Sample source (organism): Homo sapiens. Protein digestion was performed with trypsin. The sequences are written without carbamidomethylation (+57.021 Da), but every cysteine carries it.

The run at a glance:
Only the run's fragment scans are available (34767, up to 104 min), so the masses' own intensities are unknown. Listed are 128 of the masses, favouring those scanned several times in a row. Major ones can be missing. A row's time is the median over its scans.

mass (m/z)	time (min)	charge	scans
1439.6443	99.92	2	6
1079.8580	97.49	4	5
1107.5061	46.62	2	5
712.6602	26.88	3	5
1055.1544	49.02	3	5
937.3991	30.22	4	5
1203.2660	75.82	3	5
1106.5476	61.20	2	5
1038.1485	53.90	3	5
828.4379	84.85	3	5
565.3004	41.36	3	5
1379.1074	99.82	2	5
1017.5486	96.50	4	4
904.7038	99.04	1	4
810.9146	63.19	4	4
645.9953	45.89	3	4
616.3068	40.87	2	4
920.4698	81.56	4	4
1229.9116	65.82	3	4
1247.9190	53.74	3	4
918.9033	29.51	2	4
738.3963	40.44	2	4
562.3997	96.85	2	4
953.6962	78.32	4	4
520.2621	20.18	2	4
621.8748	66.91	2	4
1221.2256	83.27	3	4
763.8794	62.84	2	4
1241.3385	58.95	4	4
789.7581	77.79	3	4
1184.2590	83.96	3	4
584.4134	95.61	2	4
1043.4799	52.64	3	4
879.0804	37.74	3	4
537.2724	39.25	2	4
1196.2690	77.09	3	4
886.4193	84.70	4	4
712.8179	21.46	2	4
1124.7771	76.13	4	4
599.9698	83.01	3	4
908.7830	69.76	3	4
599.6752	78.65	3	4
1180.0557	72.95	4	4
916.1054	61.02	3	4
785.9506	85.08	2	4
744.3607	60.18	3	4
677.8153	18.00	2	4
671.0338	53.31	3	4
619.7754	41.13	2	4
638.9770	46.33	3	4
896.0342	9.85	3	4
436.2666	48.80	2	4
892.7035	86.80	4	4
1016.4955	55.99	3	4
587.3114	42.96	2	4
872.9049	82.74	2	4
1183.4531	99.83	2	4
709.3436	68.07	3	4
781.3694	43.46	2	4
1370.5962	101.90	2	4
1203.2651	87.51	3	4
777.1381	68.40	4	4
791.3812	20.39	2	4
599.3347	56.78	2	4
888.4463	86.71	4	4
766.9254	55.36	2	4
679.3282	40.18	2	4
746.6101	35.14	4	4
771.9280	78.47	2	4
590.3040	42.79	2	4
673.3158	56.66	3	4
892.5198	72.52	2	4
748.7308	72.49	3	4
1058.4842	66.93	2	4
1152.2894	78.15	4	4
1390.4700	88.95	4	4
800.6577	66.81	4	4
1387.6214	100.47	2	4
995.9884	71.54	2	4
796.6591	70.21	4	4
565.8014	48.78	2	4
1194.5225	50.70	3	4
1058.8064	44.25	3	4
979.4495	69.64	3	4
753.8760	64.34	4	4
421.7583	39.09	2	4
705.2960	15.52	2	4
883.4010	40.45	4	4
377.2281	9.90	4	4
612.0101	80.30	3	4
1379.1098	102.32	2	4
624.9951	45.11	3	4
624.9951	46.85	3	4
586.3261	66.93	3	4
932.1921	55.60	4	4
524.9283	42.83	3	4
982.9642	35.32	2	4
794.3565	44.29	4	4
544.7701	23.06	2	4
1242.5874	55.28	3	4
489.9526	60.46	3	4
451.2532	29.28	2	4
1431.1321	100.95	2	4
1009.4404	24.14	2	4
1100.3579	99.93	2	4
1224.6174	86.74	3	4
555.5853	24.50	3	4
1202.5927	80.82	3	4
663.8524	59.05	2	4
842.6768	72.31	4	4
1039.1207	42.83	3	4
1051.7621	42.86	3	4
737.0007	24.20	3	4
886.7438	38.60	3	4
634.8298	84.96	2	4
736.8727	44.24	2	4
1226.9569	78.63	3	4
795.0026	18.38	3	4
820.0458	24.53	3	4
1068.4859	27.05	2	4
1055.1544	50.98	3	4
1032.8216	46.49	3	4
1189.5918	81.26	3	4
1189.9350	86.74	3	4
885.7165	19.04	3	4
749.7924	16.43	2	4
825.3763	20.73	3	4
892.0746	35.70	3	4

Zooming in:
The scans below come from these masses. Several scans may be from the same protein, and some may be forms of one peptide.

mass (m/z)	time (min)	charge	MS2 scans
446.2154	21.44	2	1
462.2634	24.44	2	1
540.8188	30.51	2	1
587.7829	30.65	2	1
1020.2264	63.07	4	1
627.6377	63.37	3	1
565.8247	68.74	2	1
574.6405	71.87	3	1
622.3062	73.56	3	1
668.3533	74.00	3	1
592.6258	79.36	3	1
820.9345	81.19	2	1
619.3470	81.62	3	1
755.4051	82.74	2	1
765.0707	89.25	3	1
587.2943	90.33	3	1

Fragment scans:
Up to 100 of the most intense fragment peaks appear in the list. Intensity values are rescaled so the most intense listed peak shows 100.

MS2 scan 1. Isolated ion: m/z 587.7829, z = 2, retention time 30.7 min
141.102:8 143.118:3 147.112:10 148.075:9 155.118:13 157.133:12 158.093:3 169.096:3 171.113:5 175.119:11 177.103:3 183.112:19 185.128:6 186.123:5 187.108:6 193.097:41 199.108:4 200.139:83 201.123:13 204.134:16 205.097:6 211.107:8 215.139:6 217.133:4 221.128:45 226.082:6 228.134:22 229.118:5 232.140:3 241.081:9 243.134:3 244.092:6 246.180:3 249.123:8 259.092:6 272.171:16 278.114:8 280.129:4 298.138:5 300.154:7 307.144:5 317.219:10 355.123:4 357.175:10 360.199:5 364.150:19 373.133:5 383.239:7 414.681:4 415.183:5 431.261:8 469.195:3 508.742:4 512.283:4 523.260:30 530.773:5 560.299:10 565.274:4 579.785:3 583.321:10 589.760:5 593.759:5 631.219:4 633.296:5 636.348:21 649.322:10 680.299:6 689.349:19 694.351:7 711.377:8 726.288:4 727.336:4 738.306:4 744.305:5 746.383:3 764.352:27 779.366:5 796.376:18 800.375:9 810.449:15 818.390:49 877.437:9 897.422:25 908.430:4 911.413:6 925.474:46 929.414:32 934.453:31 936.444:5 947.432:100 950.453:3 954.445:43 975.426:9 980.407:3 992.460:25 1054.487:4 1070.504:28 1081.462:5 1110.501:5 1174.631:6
Call: NLEEEENLGK (prob. 0.99)
From: Nestin (NES, P48681)
Peaks accounted for:
147.11  y1 +K
204.13  y2 +G
317.22  y3 +L
431.26  y4 +N
560.30  y5 +E
689.35  y6 +E
818.39  y7 +E
947.43  y8 +E
228.13  b2 +NL
357.18  b3 +E
744.31  b6 +EEE
186.12  y2-H2O
187.11  y2-NH3
800.38  y7-H2O
929.41  y8-H2O
211.11  b2-NH3
469.20  b4-NH3
726.29  b6-H2O
200.14  a2
355.12  EEN-H2O internal
373.13  EEN internal

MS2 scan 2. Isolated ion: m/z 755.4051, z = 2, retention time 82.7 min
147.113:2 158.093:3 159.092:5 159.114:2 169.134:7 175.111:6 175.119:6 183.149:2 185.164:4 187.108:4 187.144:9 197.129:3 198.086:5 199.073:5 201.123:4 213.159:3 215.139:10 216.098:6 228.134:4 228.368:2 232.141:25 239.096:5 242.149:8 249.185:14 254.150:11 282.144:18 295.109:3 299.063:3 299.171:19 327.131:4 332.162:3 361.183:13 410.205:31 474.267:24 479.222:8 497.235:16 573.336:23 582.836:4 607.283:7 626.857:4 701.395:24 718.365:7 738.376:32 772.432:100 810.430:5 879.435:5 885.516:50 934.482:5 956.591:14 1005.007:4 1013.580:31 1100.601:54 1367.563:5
Call: [Gln->pyro-Glu]-QGLQSQIAQVLEGR (prob. 0.99)
From: Nestin (NES, P48681)
Peaks accounted for:
175.12  y1 +R
232.14  y2 +G
361.18  y3 +E
474.27  y4 +L
573.34  y5 +V
701.40  y6 +Q
772.43  y7 +A
885.52  y8 +I
1013.58  y9 +Q
1100.60  y10 +S
282.14  b3 +[Gln->pyro-Glu]-QGL
410.21  b4 +Q
497.24  b5 +S
738.38  b7 +QI
158.09  y1-NH3
479.22  b5-H2O
607.28  b6-H2O
254.15  a3
185.16  VL-CO internal
198.09  QS-H2O internal
213.16  VL internal
216.10  QS internal
228.13  QV internal
242.15  LQ internal
299.17  GLQ internal

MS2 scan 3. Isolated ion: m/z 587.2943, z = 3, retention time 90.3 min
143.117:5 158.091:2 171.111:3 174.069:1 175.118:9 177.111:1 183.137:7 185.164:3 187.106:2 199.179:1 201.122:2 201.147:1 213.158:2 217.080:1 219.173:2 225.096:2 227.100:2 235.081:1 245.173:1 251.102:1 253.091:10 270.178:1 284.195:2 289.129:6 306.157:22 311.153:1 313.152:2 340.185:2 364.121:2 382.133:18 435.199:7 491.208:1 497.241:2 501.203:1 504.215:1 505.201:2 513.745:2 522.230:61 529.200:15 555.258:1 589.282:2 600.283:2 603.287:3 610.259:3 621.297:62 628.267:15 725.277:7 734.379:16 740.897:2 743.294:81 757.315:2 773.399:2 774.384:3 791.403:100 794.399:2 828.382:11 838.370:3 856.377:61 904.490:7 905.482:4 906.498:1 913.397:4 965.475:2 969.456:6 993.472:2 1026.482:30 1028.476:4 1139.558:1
Call: DHEFVDILGLVSEMR (prob. 0.99)
From: Receptor-type tyrosine-protein phosphatase O (PTPRO, Q16827)
Peaks accounted for:
175.12  y1 +R
306.16  y2 +M
435.20  y3 +E
522.23  y4 +S
621.30  y5 +V
311.15  y5++
734.38  y6 +L
791.40  y7 +G
904.49  y8 +L
253.09  b2 +DH
382.13  b3 +E
529.20  b4 +F
628.27  b5 +V
743.29  b6 +D
856.38  b7 +I
969.46  b8 +L
1026.48  b9 +G
513.75  b9++
1139.56  b10 +L
158.09  y1-NH3
289.13  y2-NH3
504.22  y4-H2O
505.20  y4-NH3
603.29  y5-H2O
773.40  y7-H2O
235.08  b2-H2O
364.12  b3-H2O
610.26  b5-H2O
725.28  b6-H2O
838.37  b7-H2O
225.10  a2
501.20  a4
828.38  a7
143.12  LG-CO internal
171.11  LG internal
185.16  LV-CO internal
187.11  VS internal
213.16  LV internal
217.08  SE internal
270.18  GLV internal
284.20  ILG internal
491.21  EFVD internal

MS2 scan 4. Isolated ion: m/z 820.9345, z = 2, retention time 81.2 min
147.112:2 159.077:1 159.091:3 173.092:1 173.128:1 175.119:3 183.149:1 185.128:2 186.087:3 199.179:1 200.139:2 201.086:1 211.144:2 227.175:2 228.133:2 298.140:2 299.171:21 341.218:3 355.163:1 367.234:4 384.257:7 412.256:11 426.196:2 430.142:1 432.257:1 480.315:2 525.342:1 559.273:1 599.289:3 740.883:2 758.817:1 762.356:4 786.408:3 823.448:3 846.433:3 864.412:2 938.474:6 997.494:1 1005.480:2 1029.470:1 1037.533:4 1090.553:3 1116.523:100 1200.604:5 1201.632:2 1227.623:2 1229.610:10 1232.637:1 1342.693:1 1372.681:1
Call: IANLLPAWYYNFR (prob. 0.99)
From: Receptor-type tyrosine-protein phosphatase O (PTPRO, Q16827)
Peaks accounted for:
175.12  y1 +R
599.29  y4 +YNF
762.36  y5 +Y
1116.52  y8 +PAW
1229.61  y9 +L
1342.69  y10 +L
185.13  b2 +IA
299.17  b3 +N
412.26  b4 +L
525.34  b5 +L
183.15  LP-CO internal
186.09  AN internal
199.18  LL-CO internal
200.14  NL-CO internal
211.14  LP internal
227.18  LL internal
228.13  NL internal
341.22  NLL internal
159.09  W immonium

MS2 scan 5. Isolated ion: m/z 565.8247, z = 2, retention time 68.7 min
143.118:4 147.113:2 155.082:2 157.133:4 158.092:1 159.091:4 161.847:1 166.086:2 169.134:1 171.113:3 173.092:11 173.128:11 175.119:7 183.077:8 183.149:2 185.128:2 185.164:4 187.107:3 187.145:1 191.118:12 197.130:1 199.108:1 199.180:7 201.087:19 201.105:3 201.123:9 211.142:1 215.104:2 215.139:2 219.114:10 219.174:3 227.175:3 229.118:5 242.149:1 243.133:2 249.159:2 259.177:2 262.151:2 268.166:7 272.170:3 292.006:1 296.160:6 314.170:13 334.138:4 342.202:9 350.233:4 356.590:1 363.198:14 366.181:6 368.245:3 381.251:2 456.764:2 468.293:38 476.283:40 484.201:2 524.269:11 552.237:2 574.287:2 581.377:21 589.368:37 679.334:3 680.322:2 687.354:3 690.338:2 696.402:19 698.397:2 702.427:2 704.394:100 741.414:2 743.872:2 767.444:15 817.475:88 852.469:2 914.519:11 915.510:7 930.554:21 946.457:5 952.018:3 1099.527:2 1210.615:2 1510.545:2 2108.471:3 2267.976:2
Call: EAILDIITSR (prob. 0.99)
From: Annexin A6 (ANXA6, P08133)
Peaks accounted for:
175.12  y1 +R
262.15  y2 +S
363.20  y3 +T
476.28  y4 +I
589.37  y5 +I
704.39  y6 +D
817.48  y7 +L
930.55  y8 +I
201.09  b2 +EA
314.17  b3 +I
158.09  y1-NH3
183.08  b2-H2O
296.16  b3-H2O
524.27  b5-H2O
173.09  a2
157.13  AI-CO internal
185.13  AI internal
187.15  IT-CO internal
197.13  IT-H2O internal
199.18  IL-CO internal
201.12  LD-CO internal
215.14  IT internal
227.18  IL internal
229.12  LD internal
342.20  ILD internal

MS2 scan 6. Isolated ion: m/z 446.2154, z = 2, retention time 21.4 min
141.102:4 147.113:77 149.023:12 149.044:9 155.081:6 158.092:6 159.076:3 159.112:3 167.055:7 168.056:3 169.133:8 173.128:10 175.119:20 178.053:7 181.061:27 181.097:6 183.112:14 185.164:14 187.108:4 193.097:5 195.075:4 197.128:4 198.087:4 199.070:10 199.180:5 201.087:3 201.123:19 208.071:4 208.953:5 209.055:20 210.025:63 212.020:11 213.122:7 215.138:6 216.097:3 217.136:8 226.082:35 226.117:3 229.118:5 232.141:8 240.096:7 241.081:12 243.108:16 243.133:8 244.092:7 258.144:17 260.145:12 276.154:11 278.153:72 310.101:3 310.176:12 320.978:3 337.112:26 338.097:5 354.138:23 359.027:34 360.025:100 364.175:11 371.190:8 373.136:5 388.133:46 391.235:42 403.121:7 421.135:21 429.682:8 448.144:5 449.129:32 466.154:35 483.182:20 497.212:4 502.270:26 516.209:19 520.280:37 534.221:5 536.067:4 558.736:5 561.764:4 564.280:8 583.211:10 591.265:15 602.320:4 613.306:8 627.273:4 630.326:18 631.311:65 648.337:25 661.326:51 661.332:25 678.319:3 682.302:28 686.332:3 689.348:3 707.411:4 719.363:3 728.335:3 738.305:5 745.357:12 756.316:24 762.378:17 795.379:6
Call: ENQELMK (prob. 0.99)
From: Nestin (NES, P48681)
Peaks accounted for:
147.11  y1 +K
278.15  y2 +M
391.24  y3 +L
520.28  y4 +E
648.34  y5 +Q
762.38  y6 +N
244.09  b2 +EN
502.27  y4-H2O
630.33  y5-H2O
631.31  y5-NH3
745.36  y6-NH3
226.08  b2-H2O
354.14  b3-H2O
483.18  b4-H2O
216.10  a2
371.19  QEL internal

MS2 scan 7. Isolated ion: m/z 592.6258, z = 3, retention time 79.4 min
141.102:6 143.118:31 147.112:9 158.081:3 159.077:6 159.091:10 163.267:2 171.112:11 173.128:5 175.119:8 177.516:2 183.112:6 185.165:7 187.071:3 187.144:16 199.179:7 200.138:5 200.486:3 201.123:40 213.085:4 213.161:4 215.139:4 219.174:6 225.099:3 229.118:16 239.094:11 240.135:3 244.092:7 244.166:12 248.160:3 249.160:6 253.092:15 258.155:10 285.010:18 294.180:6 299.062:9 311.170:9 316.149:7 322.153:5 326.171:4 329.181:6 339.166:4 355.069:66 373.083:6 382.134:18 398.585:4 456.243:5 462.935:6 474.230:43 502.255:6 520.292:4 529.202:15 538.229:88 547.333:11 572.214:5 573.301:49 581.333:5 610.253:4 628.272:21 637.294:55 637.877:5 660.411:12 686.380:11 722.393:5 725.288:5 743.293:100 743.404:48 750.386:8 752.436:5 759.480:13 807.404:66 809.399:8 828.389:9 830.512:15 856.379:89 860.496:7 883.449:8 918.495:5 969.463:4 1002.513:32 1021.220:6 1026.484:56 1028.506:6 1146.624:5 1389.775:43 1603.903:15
Relative to scan 3, the neutral mass is about 15.99 Da heavier. Recurring here: scan 3's b3, b4, b5, b6, b7, b8, b9 and y1. Moved by the same mass: that scan's y2 to 322.15, y4 to 538.23, y5 to 637.29, y6 to 750.39, y7 to 807.40.
Call: DHEFVDILGLVSEM[Oxidation]R (prob. 0.99)
From: Receptor-type tyrosine-protein phosphatase O (PTPRO, Q16827)
Peaks accounted for:
175.12  y1 +R
322.15  y2 +M[Oxidation]
538.23  y4 +SE
637.29  y5 +V
750.39  y6 +L
807.40  y7 +G
253.09  b2 +DH
382.13  b3 +E
529.20  b4 +F
628.27  b5 +V
743.29  b6 +D
856.38  b7 +I
969.46  b8 +L
1026.48  b9 +G
258.16  y2-CH4SO
474.23  y4-CH4SO
573.30  y5-CH4SO
686.38  y6-CH4SO
743.40  y7-CH4SO
725.29  b6-H2O
225.10  a2
828.39  a7
143.12  LG-CO internal
171.11  LG internal
201.12  DI-CO internal
229.12  DI internal
316.15  VSE internal

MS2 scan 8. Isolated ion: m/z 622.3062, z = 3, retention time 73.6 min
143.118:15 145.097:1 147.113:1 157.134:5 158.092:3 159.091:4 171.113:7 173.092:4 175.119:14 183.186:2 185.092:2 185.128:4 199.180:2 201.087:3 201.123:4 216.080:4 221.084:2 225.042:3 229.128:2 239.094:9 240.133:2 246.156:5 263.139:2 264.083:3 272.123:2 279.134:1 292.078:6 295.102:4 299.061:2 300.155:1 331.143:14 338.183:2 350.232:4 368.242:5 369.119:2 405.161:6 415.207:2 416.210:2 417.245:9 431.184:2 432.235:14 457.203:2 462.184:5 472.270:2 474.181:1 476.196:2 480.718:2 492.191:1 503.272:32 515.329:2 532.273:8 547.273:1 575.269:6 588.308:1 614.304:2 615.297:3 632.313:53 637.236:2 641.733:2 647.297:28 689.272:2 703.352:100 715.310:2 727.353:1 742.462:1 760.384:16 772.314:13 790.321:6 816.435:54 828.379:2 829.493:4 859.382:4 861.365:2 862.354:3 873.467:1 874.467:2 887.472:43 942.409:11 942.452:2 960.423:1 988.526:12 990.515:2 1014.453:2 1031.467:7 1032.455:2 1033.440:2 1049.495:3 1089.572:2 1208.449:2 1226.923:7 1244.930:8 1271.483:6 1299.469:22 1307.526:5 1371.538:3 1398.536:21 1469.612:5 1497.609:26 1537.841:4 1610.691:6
Call: AVCMLSNTTAIAEAWAR (prob. 0.99)
From: Tubulin alpha-1B chain (TUBA1B, P68363) (or a close relative)
Peaks accounted for:
175.12  y1 +R
246.16  y2 +A
432.24  y3 +W
503.27  y4 +A
632.31  y5 +E
703.35  y6 +A
816.44  y7 +I
887.47  y8 +A
988.53  y9 +T
1089.57  y10 +T
171.11  b2 +AV
331.14  b3 +C
462.18  b4 +M
575.27  b5 +L
158.09  y1-NH3
229.13  y2-NH3
415.21  y3-NH3
614.30  y5-H2O
859.38  b8-H2O
960.42  b9-H2O
1031.47  b10-H2O
1032.46  b10-NH3
143.12  a2
547.27  a5
145.10  TA-CO internal
157.13  AI-CO internal
173.09  TA internal
185.13  AI internal
201.09  AE internal
201.12  LS internal
264.08  CM-CO internal
272.12  AEA internal
292.08  CM internal
405.16  CML internal
416.21  LSNT internal
492.19  CMLS internal
159.09  W immonium

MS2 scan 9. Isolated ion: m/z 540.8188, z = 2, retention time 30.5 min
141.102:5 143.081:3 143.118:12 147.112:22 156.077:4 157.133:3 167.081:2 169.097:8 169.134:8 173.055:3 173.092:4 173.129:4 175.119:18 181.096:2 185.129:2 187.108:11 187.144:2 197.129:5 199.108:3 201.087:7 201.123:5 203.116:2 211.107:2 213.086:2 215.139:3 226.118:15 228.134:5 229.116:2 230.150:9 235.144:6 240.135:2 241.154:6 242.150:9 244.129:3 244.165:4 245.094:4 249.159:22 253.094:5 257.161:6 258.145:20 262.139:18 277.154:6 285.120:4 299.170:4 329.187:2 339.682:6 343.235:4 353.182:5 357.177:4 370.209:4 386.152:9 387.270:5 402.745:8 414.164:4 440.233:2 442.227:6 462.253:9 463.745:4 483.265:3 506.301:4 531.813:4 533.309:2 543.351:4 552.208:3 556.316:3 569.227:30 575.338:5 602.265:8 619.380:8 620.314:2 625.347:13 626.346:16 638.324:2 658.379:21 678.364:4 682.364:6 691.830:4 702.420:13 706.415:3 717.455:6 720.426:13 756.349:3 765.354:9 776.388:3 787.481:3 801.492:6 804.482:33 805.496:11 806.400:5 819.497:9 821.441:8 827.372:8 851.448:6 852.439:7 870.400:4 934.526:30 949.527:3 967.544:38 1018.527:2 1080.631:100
Call: LYKTLSEVK (prob. 0.98)
From: Utrophin (UTRN, P46939)
Peaks accounted for:
147.11  y1 +K
462.25  y4 +SEV
575.34  y5 +L
804.48  y7 +KT
402.75  y7++
967.54  y8 +Y
277.15  b2 +LY
506.30  b4 +KT
619.38  b5 +L
706.42  b6 +S
934.53  b8 +EV
658.38  y6-H2O
949.53  y8-H2O
249.16  a2
531.81  parent-H2O++
1080.63  parent
343.24  KTL internal

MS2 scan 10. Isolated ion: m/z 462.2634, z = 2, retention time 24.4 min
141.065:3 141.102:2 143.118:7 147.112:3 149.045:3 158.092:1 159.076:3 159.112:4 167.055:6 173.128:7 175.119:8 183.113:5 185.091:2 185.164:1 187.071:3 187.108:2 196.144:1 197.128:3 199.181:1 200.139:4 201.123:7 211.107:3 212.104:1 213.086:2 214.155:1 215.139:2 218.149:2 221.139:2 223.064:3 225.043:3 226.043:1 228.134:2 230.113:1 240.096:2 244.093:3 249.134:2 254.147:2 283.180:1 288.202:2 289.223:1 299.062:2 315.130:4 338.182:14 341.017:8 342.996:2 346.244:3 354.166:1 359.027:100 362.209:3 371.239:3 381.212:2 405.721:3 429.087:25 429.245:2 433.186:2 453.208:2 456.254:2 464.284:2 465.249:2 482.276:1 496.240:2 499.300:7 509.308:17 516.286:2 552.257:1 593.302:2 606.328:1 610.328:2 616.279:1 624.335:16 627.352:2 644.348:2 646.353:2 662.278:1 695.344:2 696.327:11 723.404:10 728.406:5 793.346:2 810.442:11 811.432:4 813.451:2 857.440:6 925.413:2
Call: LSVDYGK[Methyl]K (prob. 0.80); alternatively LSVDYGKK[Methyl] (prob. 0.05)
Same sequence; the site is what is uncertain.
From: Tubulin alpha-1B chain (TUBA1B, P68363) (or a close relative)
Peaks accounted for (first sequence):
147.11  y1 +K
289.22  y2 +K[Methyl]
346.24  y3 +G
509.31  y4 +Y
624.34  y5 +D
723.40  y6 +V
362.21  y6++
810.44  y7 +S
405.72  y7++
201.12  b2 +LS
606.33  y5-H2O
183.11  b2-H2O
173.13  a2

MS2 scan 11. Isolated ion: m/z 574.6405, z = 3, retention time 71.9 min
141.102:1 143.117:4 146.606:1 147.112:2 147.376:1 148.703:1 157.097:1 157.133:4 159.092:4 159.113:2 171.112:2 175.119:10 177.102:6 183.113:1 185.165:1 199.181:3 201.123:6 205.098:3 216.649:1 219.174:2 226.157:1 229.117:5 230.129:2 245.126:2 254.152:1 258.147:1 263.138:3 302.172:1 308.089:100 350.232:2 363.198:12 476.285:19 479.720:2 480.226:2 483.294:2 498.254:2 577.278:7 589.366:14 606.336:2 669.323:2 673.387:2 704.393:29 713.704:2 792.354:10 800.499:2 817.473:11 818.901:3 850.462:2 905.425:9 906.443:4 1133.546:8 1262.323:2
Relative to scan 5, the neutral mass is about 591.26 Da heavier. Shared peaks include that scan's y1, y3, y4, y5, y6 and y7. Moved by the same mass: scan 5's b2 to 792.35 (b8 here), b3 to 905.43 (b9 here).
Call: GFGSDKEAILDIITSR (prob. 0.99)
From: Annexin A6 (ANXA6, P08133)
Peaks accounted for:
175.12  y1 +R
363.20  y3 +TS
476.29  y4 +I
589.37  y5 +I
704.39  y6 +D
817.47  y7 +L
205.10  b2 +GF
792.35  b8
905.43  b9 +I
1133.55  b11 +LD
245.13  y2-NH3
230.13  y4-NH3++
177.10  a2
201.12  LD-CO internal
229.12  LD internal
258.15  KE internal
302.17  ITS internal

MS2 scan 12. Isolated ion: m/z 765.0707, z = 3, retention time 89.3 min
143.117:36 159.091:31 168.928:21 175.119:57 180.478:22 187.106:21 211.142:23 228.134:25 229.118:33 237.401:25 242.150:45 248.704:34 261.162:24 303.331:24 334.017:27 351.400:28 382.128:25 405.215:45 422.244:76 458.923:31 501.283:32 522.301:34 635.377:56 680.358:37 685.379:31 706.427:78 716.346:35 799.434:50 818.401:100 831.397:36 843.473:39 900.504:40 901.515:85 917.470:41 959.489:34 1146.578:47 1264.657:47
Call: K[Methyl]FDLGQDVIDFTGHALALYR (prob. 0.90)
From: Rab GDP dissociation inhibitor beta (GDI2, P50395) (or a close relative)
Peaks accounted for:
175.12  y1 +R
522.30  y4 +ALY
635.38  y5 +L
706.43  y6 +A
843.47  y7 +H
422.24  y7++
900.50  y8 +G
501.28  y9++ +T
405.22  b3 +K[Methyl]FD
818.40  b7
917.47  b8 +V
680.36  y12-NH3++
229.12  DL internal

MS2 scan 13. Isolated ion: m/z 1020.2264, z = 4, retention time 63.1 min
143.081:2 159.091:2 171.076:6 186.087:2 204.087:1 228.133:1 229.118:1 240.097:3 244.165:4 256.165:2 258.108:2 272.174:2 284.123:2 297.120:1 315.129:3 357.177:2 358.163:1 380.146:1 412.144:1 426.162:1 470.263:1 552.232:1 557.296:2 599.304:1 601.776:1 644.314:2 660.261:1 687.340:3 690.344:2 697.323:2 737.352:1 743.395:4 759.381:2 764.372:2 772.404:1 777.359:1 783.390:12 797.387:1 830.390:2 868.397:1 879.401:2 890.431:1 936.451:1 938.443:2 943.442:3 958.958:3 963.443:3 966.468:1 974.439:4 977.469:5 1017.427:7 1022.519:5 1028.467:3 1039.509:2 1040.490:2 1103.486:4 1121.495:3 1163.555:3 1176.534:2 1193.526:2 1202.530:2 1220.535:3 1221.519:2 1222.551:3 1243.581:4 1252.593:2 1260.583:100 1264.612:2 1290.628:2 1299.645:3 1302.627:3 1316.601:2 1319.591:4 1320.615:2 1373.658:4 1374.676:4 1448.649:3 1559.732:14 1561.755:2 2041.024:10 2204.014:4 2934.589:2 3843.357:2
Call: EQDGFTGKEEVVEQGELNATEEVWIPGEGHPESPEPK (prob. 0.90)
From: Nestin (NES, P48681)
Peaks accounted for:
244.17  y2 +PK
470.26  y4 +PE
557.30  y5 +S
783.39  y7 +PE
977.47  y9 +GH
1163.56  y11 +GE
1260.58  y12 +P
1373.66  y13 +I
687.34  y13++
1559.73  y14 +W
958.96  y17++ +EEV
258.11  b2 +EQ
1121.50  b10
1220.54  b11 +V
1319.59  b12 +V
1448.65  b13 +E
938.44  b17++
1243.58  y12-NH3
240.10  b2-H2O
412.14  b4-H2O
660.26  b6-H2O
974.44  b9-H2O
552.23  b10-H2O++
1202.53  b11-H2O
601.78  b11-H2O++
186.09  QG internal
228.13  LN internal
229.12  EV internal
284.12  PGE internal
297.12  EQG-H2O internal
315.13  EQG internal
357.18  VEQ internal
358.16  EEV internal
159.09  W immonium

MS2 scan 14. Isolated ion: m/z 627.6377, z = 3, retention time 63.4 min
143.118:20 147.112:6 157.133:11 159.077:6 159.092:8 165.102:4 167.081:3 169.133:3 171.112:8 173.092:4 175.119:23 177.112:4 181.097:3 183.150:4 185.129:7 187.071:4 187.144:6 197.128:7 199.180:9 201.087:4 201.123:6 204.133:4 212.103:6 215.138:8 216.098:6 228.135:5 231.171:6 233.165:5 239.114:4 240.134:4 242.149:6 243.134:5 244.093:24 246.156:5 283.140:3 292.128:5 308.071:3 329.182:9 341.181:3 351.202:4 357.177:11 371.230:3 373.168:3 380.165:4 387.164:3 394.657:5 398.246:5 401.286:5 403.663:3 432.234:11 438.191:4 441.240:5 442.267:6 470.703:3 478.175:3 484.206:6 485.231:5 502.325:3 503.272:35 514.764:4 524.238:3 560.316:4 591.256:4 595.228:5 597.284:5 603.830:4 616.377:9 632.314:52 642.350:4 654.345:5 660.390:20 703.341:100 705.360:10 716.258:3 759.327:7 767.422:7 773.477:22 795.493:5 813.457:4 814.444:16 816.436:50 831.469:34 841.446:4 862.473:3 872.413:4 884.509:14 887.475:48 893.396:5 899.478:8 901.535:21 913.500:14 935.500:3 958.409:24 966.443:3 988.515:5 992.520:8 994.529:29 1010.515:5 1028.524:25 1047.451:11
Compared with scan 8, the neutral mass is about 15.99 Da heavier. Recurring here: scan 8's y2, y3, y4, y5, y6, y7, y8 and y9. Moved by the same mass: that scan's b4 to 478.18, b5 to 591.26.
Call: AVCM[Oxidation]LSNTTAIAEAWAR (prob. 0.99)
From: Tubulin alpha-1B chain (TUBA1B, P68363) (or a close relative)
Peaks accounted for:
175.12  y1 +R
246.16  y2 +A
432.23  y3 +W
503.27  y4 +A
632.31  y5 +E
703.34  y6 +A
816.44  y7 +I
887.48  y8 +A
988.52  y9 +T
171.11  b2 +AV
478.18  b4 +CM[Oxidation]
591.26  b5 +L
893.40  b8 +SNT
1047.45  b10-H2O
143.12  a2
387.16  EAW internal
159.09  W immonium

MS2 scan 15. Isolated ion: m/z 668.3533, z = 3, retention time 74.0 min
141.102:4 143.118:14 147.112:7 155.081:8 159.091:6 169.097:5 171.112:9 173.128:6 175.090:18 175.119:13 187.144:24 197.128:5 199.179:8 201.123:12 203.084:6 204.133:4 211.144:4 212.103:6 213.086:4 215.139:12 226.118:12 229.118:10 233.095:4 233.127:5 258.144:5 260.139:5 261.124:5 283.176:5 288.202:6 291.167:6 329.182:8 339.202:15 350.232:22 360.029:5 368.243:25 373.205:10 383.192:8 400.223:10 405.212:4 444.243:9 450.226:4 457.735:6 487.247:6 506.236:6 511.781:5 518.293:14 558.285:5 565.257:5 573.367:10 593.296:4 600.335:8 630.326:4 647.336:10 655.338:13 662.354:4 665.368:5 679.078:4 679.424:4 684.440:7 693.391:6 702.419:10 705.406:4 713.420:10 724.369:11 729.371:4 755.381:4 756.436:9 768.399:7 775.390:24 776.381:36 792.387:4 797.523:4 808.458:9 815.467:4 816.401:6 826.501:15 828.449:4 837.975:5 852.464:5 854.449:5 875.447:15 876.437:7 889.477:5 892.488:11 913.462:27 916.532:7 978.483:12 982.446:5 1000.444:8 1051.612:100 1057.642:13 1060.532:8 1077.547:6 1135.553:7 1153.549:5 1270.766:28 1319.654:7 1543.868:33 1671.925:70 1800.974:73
Call: GTVAAPSVFIFPPSDEQLK (prob. 0.35); alternatively AMEGAGTDEK[Methyl]ALIEILATR (prob. 0.10)
From: Immunoglobulin kappa light chain (P0DOX7), if the peptide is right
Peaks accounted for (first sequence):
147.11  y1 +K
816.40  y7
913.46  y8 +P
1060.53  y9 +F
258.14  b3 +GTV
329.18  b4 +A
400.22  b5 +A
665.37  b8-H2O
662.35  parent-H2O+++

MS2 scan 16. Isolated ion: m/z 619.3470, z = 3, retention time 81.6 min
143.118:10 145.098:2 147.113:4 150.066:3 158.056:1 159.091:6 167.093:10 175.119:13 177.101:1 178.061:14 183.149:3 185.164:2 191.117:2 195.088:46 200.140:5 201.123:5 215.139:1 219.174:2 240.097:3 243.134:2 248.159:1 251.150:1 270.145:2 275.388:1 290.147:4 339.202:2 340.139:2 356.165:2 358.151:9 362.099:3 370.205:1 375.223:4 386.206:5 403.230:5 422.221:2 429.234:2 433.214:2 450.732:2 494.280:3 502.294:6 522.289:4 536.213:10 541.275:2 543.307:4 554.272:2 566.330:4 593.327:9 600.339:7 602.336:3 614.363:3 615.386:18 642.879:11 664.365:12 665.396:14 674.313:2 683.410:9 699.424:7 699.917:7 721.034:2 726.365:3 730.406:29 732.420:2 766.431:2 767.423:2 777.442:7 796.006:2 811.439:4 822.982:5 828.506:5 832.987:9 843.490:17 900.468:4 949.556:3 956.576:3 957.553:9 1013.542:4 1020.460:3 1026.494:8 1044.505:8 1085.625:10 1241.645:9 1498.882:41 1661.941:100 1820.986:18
Call: GHYTIGK[Methyl]EIIDLVLDR (prob. 0.85)
From: Tubulin alpha-1B chain (TUBA1B, P68363) (or a close relative)
Peaks accounted for:
175.12  y1 +R
290.15  y2 +D
403.23  y3 +L
502.29  y4 +V
615.39  y5 +L
730.41  y6 +D
843.49  y7 +I
956.58  y8 +I
1085.63  y9 +E
543.31  y9++
614.36  y10++ +K[Methyl]
642.88  y11++ +G
699.42  y12++ +I
1498.88  y13 +T
1661.94  y14 +Y
600.34  y15+++ +H
195.09  b2 +GH
358.15  b3 +Y
386.21  b7++
900.47  b8 +E
450.73  b8++
1013.54  b9 +I
1241.65  b11 +ID
340.14  b3-H2O
554.27  b5-H2O
167.09  a2
200.14  GK[Methyl] internal
215.14  TI internal
243.13  EI internal

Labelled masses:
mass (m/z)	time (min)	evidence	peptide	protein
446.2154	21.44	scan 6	ENQELMK	NES
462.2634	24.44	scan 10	LSVDYGK[Methyl]K (site uncertain)	TUBA1B (or a close relative)
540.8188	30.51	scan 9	LYKTLSEVK	UTRN
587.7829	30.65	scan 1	NLEEEENLGK	NES
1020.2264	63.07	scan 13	EQDGFTGKEEVVEQGELNATEEVWIPGEGHPESPEPK	NES
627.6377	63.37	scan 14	AVCM[Oxidation]LSNTTAIAEAWAR	TUBA1B (or a close relative)
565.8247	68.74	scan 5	EAILDIITSR	ANXA6
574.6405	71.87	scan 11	GFGSDKEAILDIITSR	ANXA6
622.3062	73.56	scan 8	AVCMLSNTTAIAEAWAR	TUBA1B (or a close relative)
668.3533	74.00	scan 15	GTVAAPSVFIFPPSDEQLK (only a guess)	Immunoglobulin kappa light chain (P0DOX7), if the peptide is right
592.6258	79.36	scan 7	DHEFVDILGLVSEM[Oxidation]R	PTPRO
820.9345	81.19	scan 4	IANLLPAWYYNFR	PTPRO
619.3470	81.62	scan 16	GHYTIGK[Methyl]EIIDLVLDR	TUBA1B (or a close relative)
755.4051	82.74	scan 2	[Gln->pyro-Glu]-QGLQSQIAQVLEGR	NES
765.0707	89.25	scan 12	K[Methyl]FDLGQDVIDFTGHALALYR	GDI2 (or a close relative)
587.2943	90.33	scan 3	DHEFVDILGLVSEMR	PTPRO

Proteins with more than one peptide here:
- Scans 1, 2, 6 and 13: 4 peptides of Nestin (NES, P48681). These scans cover residues 272-285, 631-637, 916-925 and 984-1020 of its 1621 residues.
- Scans 3, 4 and 7: 2 peptides of Receptor-type tyrosine-protein phosphatase O (PTPRO, Q16827). These scans cover residues 595-607 and 1158-1172 of its 1216 residues.
- Scans 5 and 11: 2 peptides of Annexin A6 (ANXA6, P08133). These scans cover residues 35-50 of its 673 residues.
- Scans 8, 10, 14 and 16: 3 peptides of Tubulin alpha-1B chain (TUBA1B, P68363). These scans cover residues 106-121, 157-164 and 374-390 of its 451 residues. Each could also come from a close relative.